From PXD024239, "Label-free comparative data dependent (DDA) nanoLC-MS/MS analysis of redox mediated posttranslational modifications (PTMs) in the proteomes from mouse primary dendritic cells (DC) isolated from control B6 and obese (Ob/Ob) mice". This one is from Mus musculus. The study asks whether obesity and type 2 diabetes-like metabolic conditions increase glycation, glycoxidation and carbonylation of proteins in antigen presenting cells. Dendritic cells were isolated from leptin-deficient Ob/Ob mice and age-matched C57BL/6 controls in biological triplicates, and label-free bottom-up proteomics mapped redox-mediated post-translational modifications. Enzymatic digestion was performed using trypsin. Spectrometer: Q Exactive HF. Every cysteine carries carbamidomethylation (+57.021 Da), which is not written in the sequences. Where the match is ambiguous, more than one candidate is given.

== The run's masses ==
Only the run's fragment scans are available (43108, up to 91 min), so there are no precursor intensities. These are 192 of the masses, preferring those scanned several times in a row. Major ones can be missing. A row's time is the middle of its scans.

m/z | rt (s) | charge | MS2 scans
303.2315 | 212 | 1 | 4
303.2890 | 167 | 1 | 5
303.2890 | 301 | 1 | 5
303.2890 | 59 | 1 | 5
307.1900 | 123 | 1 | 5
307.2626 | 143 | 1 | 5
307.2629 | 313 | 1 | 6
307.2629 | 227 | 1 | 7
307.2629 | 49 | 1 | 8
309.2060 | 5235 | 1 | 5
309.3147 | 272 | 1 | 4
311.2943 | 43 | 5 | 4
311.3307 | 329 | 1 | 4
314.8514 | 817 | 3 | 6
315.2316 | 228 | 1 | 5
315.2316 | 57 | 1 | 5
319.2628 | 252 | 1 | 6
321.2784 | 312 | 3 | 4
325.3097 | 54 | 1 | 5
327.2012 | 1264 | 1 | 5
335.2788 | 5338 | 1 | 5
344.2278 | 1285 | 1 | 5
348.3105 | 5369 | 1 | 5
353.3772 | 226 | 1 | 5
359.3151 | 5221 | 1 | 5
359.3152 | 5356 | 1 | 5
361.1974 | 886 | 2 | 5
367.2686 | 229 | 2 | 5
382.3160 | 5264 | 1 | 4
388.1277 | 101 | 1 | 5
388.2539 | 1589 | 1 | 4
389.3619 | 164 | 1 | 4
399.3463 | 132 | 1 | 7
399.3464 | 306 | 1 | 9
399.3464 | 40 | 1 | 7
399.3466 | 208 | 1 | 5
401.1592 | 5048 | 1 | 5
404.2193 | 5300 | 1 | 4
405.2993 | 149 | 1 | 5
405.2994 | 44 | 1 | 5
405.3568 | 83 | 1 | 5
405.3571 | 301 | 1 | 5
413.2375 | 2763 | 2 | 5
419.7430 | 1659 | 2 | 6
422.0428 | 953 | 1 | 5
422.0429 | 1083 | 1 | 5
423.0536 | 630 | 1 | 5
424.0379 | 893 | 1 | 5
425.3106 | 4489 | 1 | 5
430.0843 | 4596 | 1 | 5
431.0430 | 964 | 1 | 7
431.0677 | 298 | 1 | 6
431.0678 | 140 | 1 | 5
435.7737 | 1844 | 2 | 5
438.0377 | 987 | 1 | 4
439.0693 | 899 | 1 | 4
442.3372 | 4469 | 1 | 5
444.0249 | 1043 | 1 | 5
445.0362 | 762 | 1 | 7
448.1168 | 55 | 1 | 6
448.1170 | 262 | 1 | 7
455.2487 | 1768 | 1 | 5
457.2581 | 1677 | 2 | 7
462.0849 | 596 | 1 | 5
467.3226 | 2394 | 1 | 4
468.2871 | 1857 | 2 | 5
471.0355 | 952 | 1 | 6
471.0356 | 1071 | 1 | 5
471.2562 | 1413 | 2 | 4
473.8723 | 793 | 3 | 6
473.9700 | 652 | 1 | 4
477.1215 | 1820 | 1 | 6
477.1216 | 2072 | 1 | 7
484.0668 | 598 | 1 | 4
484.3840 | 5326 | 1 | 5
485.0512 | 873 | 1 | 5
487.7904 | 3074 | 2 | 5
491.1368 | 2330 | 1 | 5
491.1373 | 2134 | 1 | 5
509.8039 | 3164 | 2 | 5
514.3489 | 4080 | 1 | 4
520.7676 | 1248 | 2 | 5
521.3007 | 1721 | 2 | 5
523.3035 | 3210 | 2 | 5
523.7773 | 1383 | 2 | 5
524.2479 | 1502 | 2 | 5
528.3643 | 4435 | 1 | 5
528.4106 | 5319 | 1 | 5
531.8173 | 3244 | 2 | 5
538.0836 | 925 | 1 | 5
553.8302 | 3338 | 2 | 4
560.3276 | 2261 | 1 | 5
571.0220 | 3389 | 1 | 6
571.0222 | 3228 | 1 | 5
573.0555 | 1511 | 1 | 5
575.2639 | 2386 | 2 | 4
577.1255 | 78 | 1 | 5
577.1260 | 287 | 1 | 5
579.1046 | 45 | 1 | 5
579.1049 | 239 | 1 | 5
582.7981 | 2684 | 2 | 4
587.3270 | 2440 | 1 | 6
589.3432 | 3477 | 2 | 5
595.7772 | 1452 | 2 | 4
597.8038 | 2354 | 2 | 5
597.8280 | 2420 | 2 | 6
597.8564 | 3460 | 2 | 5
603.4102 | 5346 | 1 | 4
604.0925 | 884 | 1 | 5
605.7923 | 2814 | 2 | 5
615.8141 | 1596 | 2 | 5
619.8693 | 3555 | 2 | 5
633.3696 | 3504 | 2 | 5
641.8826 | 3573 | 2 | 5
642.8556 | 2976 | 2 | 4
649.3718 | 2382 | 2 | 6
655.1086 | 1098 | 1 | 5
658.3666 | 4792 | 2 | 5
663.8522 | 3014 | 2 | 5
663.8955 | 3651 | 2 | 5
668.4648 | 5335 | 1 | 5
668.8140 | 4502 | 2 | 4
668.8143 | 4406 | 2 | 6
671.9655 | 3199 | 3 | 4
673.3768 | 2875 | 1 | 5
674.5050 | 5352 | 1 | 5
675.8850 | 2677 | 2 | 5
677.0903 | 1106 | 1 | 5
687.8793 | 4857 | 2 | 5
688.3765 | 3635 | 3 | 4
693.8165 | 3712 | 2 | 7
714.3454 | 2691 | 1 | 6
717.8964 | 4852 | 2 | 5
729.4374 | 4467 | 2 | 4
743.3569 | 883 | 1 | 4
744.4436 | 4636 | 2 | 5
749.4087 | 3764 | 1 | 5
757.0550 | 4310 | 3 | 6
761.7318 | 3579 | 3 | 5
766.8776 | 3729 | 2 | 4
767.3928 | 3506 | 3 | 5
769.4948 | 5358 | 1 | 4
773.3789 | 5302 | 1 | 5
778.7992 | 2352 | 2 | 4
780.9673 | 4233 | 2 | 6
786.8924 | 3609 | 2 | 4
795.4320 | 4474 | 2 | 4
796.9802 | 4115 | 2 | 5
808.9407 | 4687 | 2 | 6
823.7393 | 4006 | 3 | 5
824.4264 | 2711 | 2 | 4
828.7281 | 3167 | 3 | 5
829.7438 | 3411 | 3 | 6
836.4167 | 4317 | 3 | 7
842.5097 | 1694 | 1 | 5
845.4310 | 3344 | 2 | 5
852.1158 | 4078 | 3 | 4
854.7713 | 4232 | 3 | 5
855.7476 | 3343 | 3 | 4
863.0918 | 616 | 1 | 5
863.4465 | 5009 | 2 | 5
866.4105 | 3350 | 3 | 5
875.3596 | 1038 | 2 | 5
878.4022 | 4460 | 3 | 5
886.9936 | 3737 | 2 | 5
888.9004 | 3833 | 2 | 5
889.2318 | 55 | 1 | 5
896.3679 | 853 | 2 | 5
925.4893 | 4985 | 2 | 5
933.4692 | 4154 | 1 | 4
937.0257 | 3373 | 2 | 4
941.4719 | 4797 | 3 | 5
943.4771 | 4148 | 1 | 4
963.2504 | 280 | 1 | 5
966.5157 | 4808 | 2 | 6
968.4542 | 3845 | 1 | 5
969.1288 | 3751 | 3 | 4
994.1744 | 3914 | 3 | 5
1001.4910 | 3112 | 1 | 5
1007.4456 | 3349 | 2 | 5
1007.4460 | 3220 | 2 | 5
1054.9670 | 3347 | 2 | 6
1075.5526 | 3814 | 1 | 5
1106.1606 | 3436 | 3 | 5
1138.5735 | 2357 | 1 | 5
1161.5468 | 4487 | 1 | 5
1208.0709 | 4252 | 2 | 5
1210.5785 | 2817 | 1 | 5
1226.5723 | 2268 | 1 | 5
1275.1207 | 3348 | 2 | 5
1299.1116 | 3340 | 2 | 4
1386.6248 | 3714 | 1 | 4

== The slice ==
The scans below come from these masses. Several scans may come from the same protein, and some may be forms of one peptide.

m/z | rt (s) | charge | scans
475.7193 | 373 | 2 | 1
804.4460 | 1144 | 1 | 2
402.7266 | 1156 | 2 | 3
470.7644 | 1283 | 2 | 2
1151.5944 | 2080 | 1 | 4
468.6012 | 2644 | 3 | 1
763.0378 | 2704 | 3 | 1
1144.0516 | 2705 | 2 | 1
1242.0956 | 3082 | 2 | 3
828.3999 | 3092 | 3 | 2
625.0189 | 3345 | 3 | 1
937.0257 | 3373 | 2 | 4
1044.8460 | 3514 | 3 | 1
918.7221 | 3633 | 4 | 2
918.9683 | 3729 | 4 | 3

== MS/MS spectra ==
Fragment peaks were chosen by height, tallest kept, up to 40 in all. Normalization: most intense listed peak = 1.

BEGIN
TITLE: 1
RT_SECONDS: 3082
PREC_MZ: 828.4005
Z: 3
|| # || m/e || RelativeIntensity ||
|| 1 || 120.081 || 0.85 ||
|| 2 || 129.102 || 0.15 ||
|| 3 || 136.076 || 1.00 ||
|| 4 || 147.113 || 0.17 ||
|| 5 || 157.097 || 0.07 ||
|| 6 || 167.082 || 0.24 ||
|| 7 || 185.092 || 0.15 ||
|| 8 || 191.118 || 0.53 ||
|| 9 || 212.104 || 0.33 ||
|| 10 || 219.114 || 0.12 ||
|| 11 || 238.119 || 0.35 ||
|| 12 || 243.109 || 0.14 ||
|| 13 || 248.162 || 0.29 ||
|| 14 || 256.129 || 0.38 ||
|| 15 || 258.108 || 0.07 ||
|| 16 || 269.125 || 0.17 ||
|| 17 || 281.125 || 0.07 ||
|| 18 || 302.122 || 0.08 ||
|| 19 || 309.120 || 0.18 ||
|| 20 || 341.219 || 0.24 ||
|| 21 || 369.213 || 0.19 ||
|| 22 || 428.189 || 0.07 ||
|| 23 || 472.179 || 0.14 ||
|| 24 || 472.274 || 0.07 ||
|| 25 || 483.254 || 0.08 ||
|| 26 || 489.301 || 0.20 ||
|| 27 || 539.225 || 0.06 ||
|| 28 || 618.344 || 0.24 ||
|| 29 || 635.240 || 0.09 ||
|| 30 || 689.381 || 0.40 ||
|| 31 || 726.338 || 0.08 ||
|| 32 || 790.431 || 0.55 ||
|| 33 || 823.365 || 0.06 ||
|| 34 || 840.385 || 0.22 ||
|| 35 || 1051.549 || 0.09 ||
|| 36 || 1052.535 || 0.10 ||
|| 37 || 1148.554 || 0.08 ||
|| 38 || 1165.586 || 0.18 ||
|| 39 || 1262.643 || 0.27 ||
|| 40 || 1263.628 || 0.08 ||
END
What it could be:
1) AFPSAINQDNYPNGGFTAEQITK (prob. 0.90)
Peak labels:
* 136.076 = imm. Y
* 120.081 = imm. F
* 790.431 = y7
* 191.118 = a2
* 689.381 = y6
* 256.129 = int PSA
* 238.119 = int PSA-H2O
* 212.104 = int PN
* 248.162 = y2
* 1262.643 = y12
* 167.082 = int PS-H2O
* 618.344 = y5
* 489.301 = y4
* 369.213 = int PSAI
* 1165.586 = y11
* 147.113 = y1
* 269.125 = int PNG
* 185.092 = int PS
* 129.102 = y1-H2O
* 472.179 = int NQDN
* 243.109 = int NQ
* 219.114 = b2
* 1051.549 = y10
* 483.254 = int PSAIN
* 1148.554 = y11-NH3
* 258.108 = int EQ
* 472.274 = y4-NH3
* 157.097 = int PS-CO

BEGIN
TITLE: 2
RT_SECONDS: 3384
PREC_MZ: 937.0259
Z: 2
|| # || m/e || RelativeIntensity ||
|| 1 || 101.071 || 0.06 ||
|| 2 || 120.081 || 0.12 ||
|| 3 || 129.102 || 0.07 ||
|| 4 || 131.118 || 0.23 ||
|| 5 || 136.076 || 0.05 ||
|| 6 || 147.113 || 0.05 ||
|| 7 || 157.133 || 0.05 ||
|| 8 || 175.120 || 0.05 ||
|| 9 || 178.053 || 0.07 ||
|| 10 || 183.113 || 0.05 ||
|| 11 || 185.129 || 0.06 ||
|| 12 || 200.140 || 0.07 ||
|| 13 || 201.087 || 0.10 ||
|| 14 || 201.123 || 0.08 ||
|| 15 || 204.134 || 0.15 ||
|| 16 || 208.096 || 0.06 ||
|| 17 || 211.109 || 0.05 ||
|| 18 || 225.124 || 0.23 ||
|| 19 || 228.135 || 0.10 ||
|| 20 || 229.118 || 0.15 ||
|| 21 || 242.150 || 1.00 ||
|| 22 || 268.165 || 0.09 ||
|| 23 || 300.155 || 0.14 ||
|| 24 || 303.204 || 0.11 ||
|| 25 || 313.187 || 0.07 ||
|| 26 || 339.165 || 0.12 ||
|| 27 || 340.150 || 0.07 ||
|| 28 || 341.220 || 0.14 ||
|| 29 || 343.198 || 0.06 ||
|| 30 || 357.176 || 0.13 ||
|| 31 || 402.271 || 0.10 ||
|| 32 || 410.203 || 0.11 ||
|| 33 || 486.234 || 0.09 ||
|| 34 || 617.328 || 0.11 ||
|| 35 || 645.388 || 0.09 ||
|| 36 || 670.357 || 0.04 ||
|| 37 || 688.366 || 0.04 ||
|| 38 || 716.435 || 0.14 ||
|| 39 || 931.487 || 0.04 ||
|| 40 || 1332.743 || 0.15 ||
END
What it could be:
1) IQVEAPTGTFIASGVVVGK (prob. 0.99)
Peak labels:
* 242.150 = b2
* 225.124 = b2-NH3
* 204.134 = y2
* 1332.743 = y14
* 229.118 = int VE
* 716.435 = y8
* 341.220 = b3
* 300.155 = int VEA
* 357.176 = int QVE
* 120.081 = imm. F
* 339.165 = int QVE-H2O
* 303.204 = y3
* 617.328 = int PTGTFI
* 228.135 = int QV
* 201.087 = int EA
* 402.271 = y4
* 645.388 = y7
* 201.123 = int VE-CO
* 200.140 = int QV-CO
* 129.102 = y1-H2O
* 185.129 = int IA
* 343.198 = int SGVV
* 101.071 = imm. Q
* 147.113 = y1
* 157.133 = int IA-CO
* 211.109 = int VE-H2O

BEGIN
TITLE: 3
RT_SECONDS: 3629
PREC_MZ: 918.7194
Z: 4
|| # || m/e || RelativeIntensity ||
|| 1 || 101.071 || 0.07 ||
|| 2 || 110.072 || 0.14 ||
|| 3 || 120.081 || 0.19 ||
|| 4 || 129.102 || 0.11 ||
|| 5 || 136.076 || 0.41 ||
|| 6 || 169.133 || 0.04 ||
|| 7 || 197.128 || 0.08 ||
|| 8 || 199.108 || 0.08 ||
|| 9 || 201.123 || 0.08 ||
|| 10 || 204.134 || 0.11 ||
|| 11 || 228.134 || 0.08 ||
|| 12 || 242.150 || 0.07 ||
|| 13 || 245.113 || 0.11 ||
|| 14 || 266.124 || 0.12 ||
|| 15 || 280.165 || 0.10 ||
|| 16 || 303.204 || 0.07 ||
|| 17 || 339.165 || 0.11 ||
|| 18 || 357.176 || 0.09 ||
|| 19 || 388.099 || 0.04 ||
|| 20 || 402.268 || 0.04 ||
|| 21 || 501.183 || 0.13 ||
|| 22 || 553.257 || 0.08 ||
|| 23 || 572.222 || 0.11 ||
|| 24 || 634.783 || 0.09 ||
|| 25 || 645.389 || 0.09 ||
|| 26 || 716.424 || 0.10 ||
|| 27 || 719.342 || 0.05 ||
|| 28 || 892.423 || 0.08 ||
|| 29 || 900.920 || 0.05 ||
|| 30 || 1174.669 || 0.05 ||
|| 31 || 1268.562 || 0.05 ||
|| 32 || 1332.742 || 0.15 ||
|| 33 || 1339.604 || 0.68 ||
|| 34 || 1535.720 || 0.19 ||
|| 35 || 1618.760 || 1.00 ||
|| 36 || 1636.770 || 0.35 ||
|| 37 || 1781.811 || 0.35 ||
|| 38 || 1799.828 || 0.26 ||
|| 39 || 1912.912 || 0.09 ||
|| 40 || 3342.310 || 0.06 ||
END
Against scan 2, the neutral mass is about 1798.81 Da heavier. Recurring here: that scan's y2, y3, y4, y7, y8 and y14.
What it could be:
1) HQITDTTNGHYAPVTYIQVEAPTGTFIASGVVVGK (prob. 0.90)
Peak labels:
* 1618.760 = b15-H2O
* 1339.604 = b12
* 136.076 = imm. Y
* 1636.770 = b15
* 1781.811 = b16-H2O
* 1799.828 = b16
* 120.081 = imm. F
* 1535.720 = b14
* 1332.742 = y14
* 110.072 = imm. H
* 266.124 = b2
* 129.102 = y1-H2O
* 339.165 = int QVE-H2O
* 204.134 = y2
* 716.424 = y8
* 634.783 = b11²⁺
* 357.176 = int QVE
* 1912.912 = b17
* 645.389 = y7
* 201.123 = int VT
* 199.108 = int PT
* 228.134 = int QV
* 553.257 = b10²⁺
* 197.128 = int PV
* 303.204 = y3
* 101.071 = imm. Q
* 242.150 = int QI
* 1268.562 = b11
* 169.133 = int PV-CO
* 402.268 = y4

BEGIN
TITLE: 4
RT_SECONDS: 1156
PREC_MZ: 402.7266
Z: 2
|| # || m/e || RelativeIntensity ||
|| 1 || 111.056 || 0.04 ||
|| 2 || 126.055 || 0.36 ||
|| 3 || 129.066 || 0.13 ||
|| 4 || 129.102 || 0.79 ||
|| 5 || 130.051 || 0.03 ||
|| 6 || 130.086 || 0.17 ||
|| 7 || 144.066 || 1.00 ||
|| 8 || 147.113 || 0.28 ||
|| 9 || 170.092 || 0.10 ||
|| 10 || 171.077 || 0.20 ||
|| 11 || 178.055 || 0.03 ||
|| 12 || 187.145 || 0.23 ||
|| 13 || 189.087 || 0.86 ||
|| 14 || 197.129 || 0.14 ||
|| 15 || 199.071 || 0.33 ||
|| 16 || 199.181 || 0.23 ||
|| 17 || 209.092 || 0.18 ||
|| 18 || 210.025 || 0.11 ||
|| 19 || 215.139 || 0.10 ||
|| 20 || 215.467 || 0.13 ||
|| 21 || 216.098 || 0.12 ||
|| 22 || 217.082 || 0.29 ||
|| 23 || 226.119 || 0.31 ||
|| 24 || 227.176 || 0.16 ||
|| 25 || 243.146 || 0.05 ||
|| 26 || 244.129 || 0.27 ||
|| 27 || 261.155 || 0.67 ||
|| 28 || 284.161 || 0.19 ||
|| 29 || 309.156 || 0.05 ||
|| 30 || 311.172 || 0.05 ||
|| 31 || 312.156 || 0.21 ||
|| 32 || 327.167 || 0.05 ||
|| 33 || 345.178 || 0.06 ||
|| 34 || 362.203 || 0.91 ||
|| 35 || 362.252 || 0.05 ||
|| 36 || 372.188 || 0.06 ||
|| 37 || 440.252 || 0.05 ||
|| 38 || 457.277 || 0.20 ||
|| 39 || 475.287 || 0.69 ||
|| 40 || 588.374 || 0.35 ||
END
What it could be:
1) DTLLTNK (prob. 0.98)
Peak labels:
* 362.203 = y3
* 189.087 = a2
* 129.102 = y1-H2O
* 475.287 = y4
* 261.155 = y2
* 588.374 = y5
* 199.071 = b2-H2O
* 217.082 = b2
* 147.113 = y1
* 244.129 = y2-NH3
* 199.181 = int LL-CO
* 187.145 = int TL-CO
* 312.156 = b3-H2O
* 457.277 = y4-H2O
* 130.086 = y1-NH3
* 227.176 = int LL
* 197.129 = int TL-H2O
* 216.098 = int TN
* 215.139 = int TL
* 345.178 = y3-NH3
* 243.146 = y2-H2O

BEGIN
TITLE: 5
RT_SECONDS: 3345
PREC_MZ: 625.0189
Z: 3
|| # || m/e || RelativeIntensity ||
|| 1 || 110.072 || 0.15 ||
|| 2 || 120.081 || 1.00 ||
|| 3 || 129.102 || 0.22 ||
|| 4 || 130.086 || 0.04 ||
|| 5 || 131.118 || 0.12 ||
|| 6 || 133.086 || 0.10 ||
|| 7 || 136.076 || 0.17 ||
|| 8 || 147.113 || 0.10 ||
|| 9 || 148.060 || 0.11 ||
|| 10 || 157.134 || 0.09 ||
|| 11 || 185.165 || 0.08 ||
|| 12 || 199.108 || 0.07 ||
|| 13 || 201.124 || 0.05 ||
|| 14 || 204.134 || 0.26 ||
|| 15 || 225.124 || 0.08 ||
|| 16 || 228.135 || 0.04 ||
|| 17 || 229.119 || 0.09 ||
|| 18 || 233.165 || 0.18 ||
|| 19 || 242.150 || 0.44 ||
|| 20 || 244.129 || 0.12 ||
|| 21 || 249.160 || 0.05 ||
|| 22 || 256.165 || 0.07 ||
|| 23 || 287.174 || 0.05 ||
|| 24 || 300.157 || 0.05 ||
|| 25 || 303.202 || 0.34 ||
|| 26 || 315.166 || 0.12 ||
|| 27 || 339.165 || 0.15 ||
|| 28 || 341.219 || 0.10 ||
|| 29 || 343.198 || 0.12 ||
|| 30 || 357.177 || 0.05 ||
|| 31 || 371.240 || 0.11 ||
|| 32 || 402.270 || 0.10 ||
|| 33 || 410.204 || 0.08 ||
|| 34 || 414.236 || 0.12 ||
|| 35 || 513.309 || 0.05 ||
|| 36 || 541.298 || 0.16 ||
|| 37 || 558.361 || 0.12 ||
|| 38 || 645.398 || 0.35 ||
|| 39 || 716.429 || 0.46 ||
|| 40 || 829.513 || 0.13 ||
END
The same neutral mass as scan 2, in a different charge state. The peaks in common include that scan's b2, b3, y1, y2, y3, y4, y7 and y8.
What it could be:
1) IQVEAPTGTFIASGVVVGK (prob. 0.99)
Peak labels:
* 120.081 = imm. F
* 716.429 = y8
* 242.150 = b2
* 645.398 = y7
* 303.202 = y3
* 204.134 = y2
* 129.102 = y1-H2O
* 541.298 = b5
* 339.165 = int QVE-H2O
* 829.513 = y9
* 244.129 = int SGV
* 315.166 = int ASGV
* 558.361 = y6
* 343.198 = int SGVV
* 402.270 = y4
* 341.219 = b3
* 147.113 = y1
* 229.119 = int VE
* 225.124 = b2-NH3
* 199.108 = int PT
* 256.165 = int GVV
* 357.177 = int QVE
* 201.124 = int VE-CO
* 300.157 = int VEA
* 228.135 = int QV
* 130.086 = y1-NH3

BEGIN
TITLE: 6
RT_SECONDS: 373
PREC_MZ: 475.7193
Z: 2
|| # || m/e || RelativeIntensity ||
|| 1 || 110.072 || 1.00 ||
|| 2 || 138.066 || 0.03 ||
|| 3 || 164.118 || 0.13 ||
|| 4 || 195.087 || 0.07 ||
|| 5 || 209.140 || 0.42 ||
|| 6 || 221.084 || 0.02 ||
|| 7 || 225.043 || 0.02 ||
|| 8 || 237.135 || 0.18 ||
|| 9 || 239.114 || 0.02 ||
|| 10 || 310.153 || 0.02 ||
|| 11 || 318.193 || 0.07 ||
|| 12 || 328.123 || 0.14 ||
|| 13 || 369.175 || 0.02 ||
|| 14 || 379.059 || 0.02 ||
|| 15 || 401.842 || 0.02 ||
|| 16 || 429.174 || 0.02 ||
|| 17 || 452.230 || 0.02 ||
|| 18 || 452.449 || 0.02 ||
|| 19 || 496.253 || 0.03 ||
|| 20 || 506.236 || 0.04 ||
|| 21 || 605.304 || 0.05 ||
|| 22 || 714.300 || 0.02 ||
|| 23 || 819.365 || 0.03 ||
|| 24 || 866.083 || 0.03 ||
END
What it could be:
1) HVVDATHGD (prob. 0.50)
Peak labels:
* 110.072 = imm. H
* 209.140 = a2
* 237.135 = b2
* 328.123 = y3
* 318.193 = b3-H2O
* 195.087 = int HG
* 605.304 = b6-H2O
* 714.300 = y7
* 429.174 = y4
* 239.114 = int TH
* 310.153 = int ATH

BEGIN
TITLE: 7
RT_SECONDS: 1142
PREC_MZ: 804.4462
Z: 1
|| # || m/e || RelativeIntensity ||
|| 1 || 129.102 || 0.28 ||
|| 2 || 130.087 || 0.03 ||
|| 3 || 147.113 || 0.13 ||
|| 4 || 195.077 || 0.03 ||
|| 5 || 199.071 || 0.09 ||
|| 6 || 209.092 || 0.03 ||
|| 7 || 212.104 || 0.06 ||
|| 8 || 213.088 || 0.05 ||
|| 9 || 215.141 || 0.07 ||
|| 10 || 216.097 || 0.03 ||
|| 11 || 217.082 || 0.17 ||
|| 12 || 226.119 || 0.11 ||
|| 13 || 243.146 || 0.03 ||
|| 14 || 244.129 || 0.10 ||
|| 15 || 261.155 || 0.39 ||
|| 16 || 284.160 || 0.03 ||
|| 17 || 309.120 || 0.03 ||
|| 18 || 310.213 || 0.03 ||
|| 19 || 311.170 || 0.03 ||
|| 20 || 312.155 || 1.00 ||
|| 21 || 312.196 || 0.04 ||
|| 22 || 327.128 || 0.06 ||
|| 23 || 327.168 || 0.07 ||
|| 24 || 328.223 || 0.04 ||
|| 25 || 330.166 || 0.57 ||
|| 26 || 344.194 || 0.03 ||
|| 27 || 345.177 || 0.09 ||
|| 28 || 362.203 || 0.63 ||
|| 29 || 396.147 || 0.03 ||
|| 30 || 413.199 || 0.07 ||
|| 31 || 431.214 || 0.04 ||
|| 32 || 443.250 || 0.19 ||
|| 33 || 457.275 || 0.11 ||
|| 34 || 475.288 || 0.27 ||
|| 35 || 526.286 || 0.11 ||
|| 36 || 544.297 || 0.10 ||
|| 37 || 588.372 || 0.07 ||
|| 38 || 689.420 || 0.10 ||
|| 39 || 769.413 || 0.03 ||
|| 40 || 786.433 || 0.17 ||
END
Same neutral mass as scan 4, at another charge and at about the same time. Shared peaks include scan 4's b2, y1, y2, y3, y4 and y5.
What it could be:
1) DTLLTNK (prob. 0.99)
Peak labels:
* 362.203 = y3
* 330.166 = b3
* 261.155 = y2
* 129.102 = y1-H2O
* 475.288 = y4
* 443.250 = b4
* 217.082 = b2
* 786.433 = parent-H2O
* 147.113 = y1
* 526.286 = b5-H2O
* 457.275 = y4-H2O
* 689.420 = y6
* 544.297 = b5
* 588.372 = y5
* 215.141 = int TL
* 328.223 = int TLL
* 216.097 = int TN
* 243.146 = y2-H2O
* 344.194 = y3-H2O
* 310.213 = int TLL-H2O

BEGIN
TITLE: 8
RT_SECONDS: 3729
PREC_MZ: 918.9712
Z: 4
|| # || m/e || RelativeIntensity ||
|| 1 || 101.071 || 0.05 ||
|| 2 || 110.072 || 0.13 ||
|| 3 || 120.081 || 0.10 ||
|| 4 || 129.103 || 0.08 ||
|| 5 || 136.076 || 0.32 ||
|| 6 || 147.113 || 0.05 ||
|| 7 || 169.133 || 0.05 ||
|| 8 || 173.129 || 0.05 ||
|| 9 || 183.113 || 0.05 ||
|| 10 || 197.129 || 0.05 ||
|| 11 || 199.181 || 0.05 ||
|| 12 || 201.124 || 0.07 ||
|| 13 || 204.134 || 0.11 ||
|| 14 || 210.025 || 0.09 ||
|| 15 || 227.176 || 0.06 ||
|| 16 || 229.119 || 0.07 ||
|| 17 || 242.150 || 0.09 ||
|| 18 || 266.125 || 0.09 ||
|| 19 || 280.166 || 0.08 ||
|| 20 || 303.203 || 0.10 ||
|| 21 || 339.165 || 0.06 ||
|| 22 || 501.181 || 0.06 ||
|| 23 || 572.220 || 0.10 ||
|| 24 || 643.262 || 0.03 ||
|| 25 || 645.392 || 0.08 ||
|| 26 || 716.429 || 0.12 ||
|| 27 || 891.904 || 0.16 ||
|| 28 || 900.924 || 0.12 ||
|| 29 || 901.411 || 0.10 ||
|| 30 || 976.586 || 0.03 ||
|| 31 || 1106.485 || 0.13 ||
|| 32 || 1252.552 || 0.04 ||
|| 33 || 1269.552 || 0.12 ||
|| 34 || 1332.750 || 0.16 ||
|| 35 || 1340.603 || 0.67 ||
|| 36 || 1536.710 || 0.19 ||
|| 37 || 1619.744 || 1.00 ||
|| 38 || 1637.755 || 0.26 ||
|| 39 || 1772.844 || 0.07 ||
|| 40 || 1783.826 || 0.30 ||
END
Compared with scan 3, the neutral mass is about 1.01 Da heavier. The peaks in common include that scan's b2, y2, y3, y7, y8 and y14. Moved by the same mass: that scan's b11 to 1269.552, b14 to 1536.710, b15 to 1637.755.
What it could be:
1) HQITDTTN[+0.9840]GHYAPVTYIQVEAPTGTFIASGVVVGK (prob. 0.80)
Peak labels:
* 1619.744 = b15-H2O
* 136.076 = imm. Y
* 1637.755 = b15
* 1536.710 = b14
* 1332.750 = y14
* 891.904 = b16-H2O²⁺
* 110.072 = imm. H
* 1106.485 = b10
* 716.429 = y8
* 1269.552 = b11
* 204.134 = y2
* 303.203 = y3
* 120.081 = imm. F
* 266.125 = b2
* 242.150 = int QI
* 645.392 = y7
* 129.103 = y1-H2O
* 229.119 = int VE
* 201.124 = int VT
* 197.129 = int PV
* 183.113 = int VT-H2O
* 101.071 = imm. Q
* 173.129 = int VT-CO
* 147.113 = y1
* 169.133 = int PV-CO
* 976.586 = y10

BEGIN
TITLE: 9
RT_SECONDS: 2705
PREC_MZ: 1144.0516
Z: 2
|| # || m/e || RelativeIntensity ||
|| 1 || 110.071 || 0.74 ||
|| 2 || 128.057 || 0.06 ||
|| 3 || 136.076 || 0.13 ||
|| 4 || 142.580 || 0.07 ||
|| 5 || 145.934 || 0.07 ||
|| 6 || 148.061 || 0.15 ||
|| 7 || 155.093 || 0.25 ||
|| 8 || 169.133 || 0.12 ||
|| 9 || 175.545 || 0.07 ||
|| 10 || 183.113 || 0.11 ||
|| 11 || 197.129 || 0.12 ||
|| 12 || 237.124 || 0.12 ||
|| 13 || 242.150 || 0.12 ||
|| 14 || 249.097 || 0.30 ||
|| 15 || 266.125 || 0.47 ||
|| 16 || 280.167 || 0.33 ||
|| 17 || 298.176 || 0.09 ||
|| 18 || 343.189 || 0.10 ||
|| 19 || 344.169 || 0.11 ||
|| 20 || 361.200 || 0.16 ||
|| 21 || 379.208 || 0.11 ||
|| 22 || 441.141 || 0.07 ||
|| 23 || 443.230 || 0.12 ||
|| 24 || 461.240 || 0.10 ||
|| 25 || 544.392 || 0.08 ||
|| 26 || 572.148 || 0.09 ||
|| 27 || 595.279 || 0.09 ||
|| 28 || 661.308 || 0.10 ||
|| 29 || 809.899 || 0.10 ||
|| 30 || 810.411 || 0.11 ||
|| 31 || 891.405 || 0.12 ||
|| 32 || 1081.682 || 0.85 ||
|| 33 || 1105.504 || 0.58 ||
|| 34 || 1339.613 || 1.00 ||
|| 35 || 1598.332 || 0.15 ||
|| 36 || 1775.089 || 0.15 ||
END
What it could be:
1) HQITDTTNGHYAPVTYIQVE (prob. 0.90)
Peak labels:
* 1339.613 = b12
* 110.071 = imm. H
* 1105.504 = b10
* 266.125 = b2
* 280.167 = int PVT-H2O
* 249.097 = b2-NH3
* 361.200 = b3-H2O
* 148.061 = y1
* 136.076 = imm. Y
* 197.129 = int PV
* 242.150 = int QI
* 169.133 = int PV-CO
* 891.405 = b16-H2O²⁺
* 379.208 = b3
* 661.308 = b12-H2O²⁺
* 809.899 = b15-H2O²⁺
* 461.240 = int PVTY
* 595.279 = b5
* 298.176 = int PVT

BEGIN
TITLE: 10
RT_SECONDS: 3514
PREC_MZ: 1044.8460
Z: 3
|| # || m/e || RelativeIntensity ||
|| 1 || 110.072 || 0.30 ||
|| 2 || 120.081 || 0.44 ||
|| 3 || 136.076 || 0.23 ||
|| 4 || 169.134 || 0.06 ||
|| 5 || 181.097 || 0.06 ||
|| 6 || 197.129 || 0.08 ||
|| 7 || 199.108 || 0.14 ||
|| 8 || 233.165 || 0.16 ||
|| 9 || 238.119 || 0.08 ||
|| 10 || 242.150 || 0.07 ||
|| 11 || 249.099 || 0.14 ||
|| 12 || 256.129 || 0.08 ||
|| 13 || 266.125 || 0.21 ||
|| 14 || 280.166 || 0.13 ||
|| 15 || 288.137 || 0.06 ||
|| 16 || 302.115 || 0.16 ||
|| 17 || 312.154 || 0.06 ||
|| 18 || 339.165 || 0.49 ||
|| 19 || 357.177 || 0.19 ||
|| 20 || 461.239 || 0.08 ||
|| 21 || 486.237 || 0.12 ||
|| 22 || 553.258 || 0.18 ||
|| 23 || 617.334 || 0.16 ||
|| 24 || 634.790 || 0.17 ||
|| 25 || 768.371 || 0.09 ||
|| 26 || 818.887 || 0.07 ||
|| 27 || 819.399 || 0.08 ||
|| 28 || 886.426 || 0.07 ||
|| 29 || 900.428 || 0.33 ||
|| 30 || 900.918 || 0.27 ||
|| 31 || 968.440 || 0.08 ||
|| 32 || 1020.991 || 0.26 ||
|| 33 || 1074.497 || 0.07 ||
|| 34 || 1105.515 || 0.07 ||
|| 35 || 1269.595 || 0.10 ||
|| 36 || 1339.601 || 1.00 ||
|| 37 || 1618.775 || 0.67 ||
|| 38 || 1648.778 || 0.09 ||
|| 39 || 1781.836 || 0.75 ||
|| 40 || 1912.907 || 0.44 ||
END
Compared with scan 3, this peptide measures about 539.33 Da lighter. Recurring here: scan 3's b2, b10²⁺, b11²⁺, b12 and b17.
What it could be:
1) HQITDTTNGHYAPVTYIQVEAPTGTFIAS (prob. 0.90)
Peak labels:
* 1339.601 = b12
* 1781.836 = b16-H2O
* 1618.775 = b15-H2O
* 339.165 = int QVE-H2O
* 120.081 = imm. F
* 1912.907 = b17
* 900.428 = b16²⁺
* 110.072 = imm. H
* 1020.991 = b18²⁺
* 136.076 = imm. Y
* 266.125 = b2
* 357.177 = int QVE
* 553.258 = b10²⁺
* 634.790 = b11²⁺
* 199.108 = int PT
* 249.099 = b2-NH3
* 1269.595 = b23²⁺
* 768.371 = b14²⁺
* 197.129 = int PV
* 968.440 = b9
* 256.129 = int PTG
* 461.239 = int PVTY
* 238.119 = int PTG-H2O
* 242.150 = int QI
* 818.887 = b15²⁺
* 1105.515 = b10
* 169.134 = int PV-CO
* 181.097 = int PT-H2O

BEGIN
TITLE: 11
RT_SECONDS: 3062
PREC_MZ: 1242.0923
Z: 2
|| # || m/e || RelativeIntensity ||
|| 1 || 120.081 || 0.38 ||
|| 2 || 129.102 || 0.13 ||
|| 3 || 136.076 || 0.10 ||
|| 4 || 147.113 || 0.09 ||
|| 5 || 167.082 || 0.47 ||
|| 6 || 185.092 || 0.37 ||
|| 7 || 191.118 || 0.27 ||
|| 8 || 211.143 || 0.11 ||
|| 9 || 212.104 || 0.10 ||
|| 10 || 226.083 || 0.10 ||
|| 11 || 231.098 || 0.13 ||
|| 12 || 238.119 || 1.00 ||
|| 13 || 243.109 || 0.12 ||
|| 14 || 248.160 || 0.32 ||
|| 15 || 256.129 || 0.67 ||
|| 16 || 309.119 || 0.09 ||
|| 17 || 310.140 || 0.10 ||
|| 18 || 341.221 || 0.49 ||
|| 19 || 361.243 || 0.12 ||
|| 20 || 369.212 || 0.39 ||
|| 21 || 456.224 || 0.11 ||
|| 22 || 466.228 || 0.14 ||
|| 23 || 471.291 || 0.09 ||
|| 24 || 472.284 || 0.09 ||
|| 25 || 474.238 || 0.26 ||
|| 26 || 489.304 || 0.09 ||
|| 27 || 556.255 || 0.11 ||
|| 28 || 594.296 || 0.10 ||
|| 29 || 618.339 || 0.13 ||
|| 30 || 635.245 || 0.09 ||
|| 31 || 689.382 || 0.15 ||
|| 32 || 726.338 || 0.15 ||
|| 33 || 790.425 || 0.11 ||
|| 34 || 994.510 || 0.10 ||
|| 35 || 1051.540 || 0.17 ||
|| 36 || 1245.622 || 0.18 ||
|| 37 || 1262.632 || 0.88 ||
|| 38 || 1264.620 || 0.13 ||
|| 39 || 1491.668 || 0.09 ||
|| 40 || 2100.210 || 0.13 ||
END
Same neutral mass as scan 1, at another charge and at about the same time. Shared peaks include that scan's y1, y2, y4, y5, y6, y7, y10 and y12.
What it could be:
1) AFPSAINQDNYPNGGFTAEQITK (prob. 0.99)
Peak labels:
* 238.119 = int PSA-H2O
* 1262.632 = y12
* 256.129 = int PSA
* 167.082 = int PS-H2O
* 369.212 = int PSAI
* 120.081 = imm. F
* 185.092 = int PS
* 248.160 = y2
* 191.118 = a2
* 474.238 = b5
* 1245.622 = y12-NH3
* 1051.540 = y10
* 689.382 = y6
* 618.339 = y5
* 129.102 = y1-H2O
* 243.109 = int NQ
* 361.243 = y3
* 790.425 = y7
* 456.224 = b5-H2O
* 212.104 = int PN
* 136.076 = imm. Y
* 994.510 = y9
* 147.113 = y1
* 489.304 = y4
* 472.284 = y4-NH3
* 471.291 = y4-H2O

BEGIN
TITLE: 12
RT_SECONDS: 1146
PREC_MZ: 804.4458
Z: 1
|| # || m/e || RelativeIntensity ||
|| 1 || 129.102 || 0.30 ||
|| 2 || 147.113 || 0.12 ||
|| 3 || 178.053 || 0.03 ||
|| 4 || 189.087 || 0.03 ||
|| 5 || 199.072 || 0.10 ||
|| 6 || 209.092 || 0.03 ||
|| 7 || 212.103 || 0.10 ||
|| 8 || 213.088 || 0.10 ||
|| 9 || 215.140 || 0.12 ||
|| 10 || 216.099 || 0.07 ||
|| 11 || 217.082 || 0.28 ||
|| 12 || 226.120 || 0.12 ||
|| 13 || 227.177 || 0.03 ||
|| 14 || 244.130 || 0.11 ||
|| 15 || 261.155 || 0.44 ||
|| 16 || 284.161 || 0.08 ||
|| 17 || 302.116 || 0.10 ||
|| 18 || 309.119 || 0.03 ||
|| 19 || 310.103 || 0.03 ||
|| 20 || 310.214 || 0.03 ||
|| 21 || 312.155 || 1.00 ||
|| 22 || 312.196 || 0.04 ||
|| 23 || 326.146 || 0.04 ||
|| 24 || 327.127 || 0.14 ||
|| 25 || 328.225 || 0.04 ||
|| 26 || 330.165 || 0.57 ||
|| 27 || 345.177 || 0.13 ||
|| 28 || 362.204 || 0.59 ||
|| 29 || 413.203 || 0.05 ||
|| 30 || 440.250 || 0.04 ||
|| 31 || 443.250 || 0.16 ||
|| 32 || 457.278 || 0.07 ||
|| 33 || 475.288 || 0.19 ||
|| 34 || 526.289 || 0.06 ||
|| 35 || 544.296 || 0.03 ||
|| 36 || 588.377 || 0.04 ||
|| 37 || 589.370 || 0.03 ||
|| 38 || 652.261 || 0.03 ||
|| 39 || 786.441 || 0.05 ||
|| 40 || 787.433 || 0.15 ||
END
Same neutral mass as scan 4, at another charge and at about the same time. The peaks in common include scan 4's b2, y1, y2, y3, y4 and y5.
What it could be:
1) DTLLTNK (prob. 0.99)
Peak labels:
* 362.204 = y3
* 330.165 = b3
* 261.155 = y2
* 129.102 = y1-H2O
* 217.082 = b2
* 475.288 = y4
* 443.250 = b4
* 147.113 = y1
* 215.140 = int TL
* 216.099 = int TN
* 457.278 = y4-H2O
* 526.289 = b5-H2O
* 786.441 = parent-H2O
* 328.225 = int TLL
* 588.377 = y5
* 310.214 = int TLL-H2O
* 227.177 = int LL
* 544.296 = b5
* 189.087 = a2

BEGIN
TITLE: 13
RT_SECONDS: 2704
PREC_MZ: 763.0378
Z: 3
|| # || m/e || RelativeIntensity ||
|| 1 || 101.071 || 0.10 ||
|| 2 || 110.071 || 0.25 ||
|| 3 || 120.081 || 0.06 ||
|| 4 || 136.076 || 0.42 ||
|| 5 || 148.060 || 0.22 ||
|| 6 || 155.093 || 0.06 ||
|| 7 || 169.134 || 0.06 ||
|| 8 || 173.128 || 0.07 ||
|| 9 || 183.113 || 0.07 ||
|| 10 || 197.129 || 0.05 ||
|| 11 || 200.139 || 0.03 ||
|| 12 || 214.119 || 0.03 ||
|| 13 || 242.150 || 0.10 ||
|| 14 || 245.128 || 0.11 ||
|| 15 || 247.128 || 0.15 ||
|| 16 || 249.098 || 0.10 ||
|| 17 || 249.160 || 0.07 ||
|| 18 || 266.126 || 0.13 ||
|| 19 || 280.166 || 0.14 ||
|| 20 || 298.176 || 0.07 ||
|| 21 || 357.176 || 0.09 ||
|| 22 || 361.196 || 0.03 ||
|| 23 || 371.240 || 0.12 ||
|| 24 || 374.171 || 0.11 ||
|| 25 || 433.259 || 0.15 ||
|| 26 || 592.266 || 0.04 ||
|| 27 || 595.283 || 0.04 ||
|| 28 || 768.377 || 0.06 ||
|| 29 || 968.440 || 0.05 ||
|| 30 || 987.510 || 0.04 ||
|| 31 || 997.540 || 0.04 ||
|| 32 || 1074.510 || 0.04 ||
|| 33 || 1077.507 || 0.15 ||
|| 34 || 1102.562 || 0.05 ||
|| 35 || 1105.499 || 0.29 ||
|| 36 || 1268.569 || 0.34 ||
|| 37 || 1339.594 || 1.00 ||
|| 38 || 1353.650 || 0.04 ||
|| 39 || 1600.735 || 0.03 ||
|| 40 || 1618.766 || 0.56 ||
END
Same neutral mass as scan 9, in a different charge state and at about the same time. The peaks in common include that scan's b2, b5, b10, b12 and y1.
What it could be:
1) HQITDTTNGHYAPVTYIQVE (prob. 0.90)
Peak labels:
* 1339.594 = b12
* 1618.766 = b15-H2O
* 136.076 = imm. Y
* 1268.569 = b11
* 1105.499 = b10
* 110.071 = imm. H
* 148.060 = y1
* 247.128 = y2
* 1077.507 = a10
* 280.166 = int PVT-H2O
* 266.126 = b2
* 101.071 = imm. Q
* 242.150 = int QI
* 249.098 = b2-NH3
* 357.176 = y3-H2O
* 298.176 = int PVT
* 169.134 = int PV-CO
* 197.129 = int PV
* 968.440 = b9
* 595.283 = b5
* 361.196 = b3-H2O

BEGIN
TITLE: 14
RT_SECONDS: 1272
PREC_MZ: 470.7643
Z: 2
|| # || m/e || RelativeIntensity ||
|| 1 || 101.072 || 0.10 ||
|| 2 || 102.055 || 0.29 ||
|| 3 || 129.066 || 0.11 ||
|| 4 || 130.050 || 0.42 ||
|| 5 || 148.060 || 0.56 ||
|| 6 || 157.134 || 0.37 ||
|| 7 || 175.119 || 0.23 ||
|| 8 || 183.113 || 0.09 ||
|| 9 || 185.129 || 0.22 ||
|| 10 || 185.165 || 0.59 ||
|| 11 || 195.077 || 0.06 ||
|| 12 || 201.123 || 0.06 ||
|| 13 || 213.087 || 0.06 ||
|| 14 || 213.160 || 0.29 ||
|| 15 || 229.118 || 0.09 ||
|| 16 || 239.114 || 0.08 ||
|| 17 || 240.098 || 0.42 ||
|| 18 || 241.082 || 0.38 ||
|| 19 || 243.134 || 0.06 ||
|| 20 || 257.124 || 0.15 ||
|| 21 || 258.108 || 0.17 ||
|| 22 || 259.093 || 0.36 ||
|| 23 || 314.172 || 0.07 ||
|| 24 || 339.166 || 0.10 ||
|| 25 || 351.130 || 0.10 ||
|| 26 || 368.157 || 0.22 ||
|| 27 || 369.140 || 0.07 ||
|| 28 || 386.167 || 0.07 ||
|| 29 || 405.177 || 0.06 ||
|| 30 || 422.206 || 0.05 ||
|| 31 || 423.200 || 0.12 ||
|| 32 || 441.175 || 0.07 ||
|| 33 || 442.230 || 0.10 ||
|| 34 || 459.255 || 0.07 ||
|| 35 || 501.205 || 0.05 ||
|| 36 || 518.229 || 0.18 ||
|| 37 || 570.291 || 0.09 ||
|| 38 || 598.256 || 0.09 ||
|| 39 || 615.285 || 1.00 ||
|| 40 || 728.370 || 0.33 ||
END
What it could be:
1) VILPNNDR (prob. 0.98)
Peak labels:
* 615.285 = y5
* 185.165 = a2
* 728.370 = y6
* 213.160 = b2
* 175.119 = y1
* 518.229 = y4
* 598.256 = y5-NH3
* 441.175 = int PNND
* 501.205 = y4-NH3

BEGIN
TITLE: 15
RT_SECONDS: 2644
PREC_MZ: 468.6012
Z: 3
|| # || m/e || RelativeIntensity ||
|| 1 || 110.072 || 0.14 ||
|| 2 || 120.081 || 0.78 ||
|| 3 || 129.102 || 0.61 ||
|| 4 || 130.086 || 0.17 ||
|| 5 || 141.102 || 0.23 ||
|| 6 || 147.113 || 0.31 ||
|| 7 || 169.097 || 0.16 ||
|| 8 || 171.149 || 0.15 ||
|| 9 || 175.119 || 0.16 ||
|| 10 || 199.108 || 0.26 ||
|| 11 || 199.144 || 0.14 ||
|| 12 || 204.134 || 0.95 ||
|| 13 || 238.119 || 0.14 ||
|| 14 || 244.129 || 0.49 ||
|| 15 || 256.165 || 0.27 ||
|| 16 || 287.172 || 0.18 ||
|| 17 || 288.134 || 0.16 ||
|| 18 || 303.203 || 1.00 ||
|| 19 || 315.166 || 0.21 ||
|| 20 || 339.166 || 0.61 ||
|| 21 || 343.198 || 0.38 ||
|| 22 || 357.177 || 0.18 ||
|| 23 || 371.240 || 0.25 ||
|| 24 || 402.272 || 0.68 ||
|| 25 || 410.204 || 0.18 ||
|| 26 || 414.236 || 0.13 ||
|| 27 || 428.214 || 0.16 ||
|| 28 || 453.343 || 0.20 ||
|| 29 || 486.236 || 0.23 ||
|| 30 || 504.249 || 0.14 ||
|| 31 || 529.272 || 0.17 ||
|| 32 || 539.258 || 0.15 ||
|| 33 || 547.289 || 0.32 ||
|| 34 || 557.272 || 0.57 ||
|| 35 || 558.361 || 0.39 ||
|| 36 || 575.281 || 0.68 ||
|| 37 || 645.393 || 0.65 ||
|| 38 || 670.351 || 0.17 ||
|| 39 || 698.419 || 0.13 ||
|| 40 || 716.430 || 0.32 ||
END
Against scan 5, this peptide measures about 469.25 Da lighter. Shared peaks include scan 5's y1, y2, y3, y4, y6, y7 and y8.
What it could be:
1) APTGTFIASGVVVGK (prob. 0.99)
Peak labels:
* 303.203 = y3
* 204.134 = y2
* 120.081 = imm. F
* 575.281 = b6
* 402.272 = y4
* 645.393 = y7
* 129.102 = y1-H2O
* 557.272 = b6-H2O
* 244.129 = int SGV
* 558.361 = y6
* 343.198 = int SGVV
* 547.289 = a6
* 716.430 = y8
* 147.113 = y1
* 256.165 = int GVV
* 199.108 = int PT
* 141.102 = a2
* 315.166 = int ASGV
* 357.177 = int PTGT
* 410.204 = b5-H2O
* 670.351 = b7-H2O
* 130.086 = y1-NH3
* 428.214 = b5
* 169.097 = b2
* 171.149 = int VV-CO
* 199.144 = int VV
* 504.249 = int PTGTF
* 698.419 = y8-H2O

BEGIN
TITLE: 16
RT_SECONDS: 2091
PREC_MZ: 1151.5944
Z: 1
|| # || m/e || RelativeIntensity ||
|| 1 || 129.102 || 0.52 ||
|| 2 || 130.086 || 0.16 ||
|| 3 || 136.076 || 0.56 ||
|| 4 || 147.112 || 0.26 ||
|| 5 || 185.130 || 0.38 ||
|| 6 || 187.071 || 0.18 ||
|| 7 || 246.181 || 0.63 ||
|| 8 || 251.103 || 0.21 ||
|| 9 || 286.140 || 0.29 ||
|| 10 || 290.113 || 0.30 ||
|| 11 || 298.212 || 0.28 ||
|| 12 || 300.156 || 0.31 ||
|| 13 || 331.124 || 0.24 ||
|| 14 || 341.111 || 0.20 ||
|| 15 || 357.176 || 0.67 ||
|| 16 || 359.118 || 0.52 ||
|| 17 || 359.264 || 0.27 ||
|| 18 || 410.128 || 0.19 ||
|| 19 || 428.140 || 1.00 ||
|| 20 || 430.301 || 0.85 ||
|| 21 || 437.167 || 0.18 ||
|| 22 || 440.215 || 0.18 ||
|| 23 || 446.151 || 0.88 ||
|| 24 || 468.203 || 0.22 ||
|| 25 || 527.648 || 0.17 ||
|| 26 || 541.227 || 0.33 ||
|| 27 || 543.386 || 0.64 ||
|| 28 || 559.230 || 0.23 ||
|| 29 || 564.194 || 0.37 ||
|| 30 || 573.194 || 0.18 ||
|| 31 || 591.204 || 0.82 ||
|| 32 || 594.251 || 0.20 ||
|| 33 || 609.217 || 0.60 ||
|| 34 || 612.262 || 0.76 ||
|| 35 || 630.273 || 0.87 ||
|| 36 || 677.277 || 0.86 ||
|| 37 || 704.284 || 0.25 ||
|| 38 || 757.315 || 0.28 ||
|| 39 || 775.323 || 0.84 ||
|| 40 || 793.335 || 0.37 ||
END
What it could be:
1) YSGEGDLAIVK (prob. 0.99)
Peak labels:
* 430.301 = y4
* 775.323 = b8-H2O
* 591.204 = b6-H2O
* 357.176 = int GDLA
* 543.386 = y5
* 246.181 = y2
* 609.217 = b6
* 136.076 = imm. Y
* 359.118 = int GEGD
* 129.102 = y1-H2O
* 793.335 = b8
* 300.156 = int DLA
* 286.140 = int GDL
* 298.212 = int LAI
* 359.264 = y3
* 147.112 = y1
* 704.284 = b7-H2O
* 331.124 = int SGEG
* 251.103 = b2
* 437.167 = b4

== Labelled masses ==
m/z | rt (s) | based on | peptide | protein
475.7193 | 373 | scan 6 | HVVDATHGD (uncertain) | sspA of Staphylococcus aureus, a contaminant, if the peptide is right
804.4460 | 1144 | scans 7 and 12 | DTLLTNK | sspA of Staphylococcus aureus, a contaminant
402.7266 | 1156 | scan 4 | DTLLTNK | sspA of Staphylococcus aureus, a contaminant
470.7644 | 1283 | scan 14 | VILPNNDR | sspA of Staphylococcus aureus, a contaminant
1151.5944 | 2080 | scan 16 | YSGEGDLAIVK | sspA of Staphylococcus aureus, a contaminant
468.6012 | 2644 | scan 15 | APTGTFIASGVVVGK | sspA of Staphylococcus aureus, a contaminant
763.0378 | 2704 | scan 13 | HQITDTTNGHYAPVTYIQVE | sspA of Staphylococcus aureus, a contaminant
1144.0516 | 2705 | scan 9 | HQITDTTNGHYAPVTYIQVE | sspA of Staphylococcus aureus, a contaminant
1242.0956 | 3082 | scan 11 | AFPSAINQDNYPNGGFTAEQITK | sspA of Staphylococcus aureus, a contaminant
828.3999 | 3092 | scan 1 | AFPSAINQDNYPNGGFTAEQITK | sspA of Staphylococcus aureus, a contaminant
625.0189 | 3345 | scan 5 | IQVEAPTGTFIASGVVVGK | sspA of Staphylococcus aureus, a contaminant
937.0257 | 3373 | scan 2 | IQVEAPTGTFIASGVVVGK | sspA of Staphylococcus aureus, a contaminant
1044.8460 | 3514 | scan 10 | HQITDTTNGHYAPVTYIQVEAPTGTFIAS | sspA of Staphylococcus aureus, a contaminant
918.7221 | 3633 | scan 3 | HQITDTTNGHYAPVTYIQVEAPTGTFIASGVVVGK | sspA of Staphylococcus aureus, a contaminant
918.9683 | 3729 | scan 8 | HQITDTTN[+0.9840]GHYAPVTYIQVEAPTGTFIASGVVVGK (uncertain) | sspA of Staphylococcus aureus, a contaminant, if the peptide is right

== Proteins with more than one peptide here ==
- Scans 1, 2, 3, 4, 5, 7, 9, 10, 11, 12, 13, 14, 15 and 16: 9 peptides of Glutamyl endopeptidase (sspA, P0C1U8, Staphylococcus aureus), a common contaminant. These scans cover residues 69-118 and 133-166 of its 336 residues. Scans 6 and 8 may belong here too.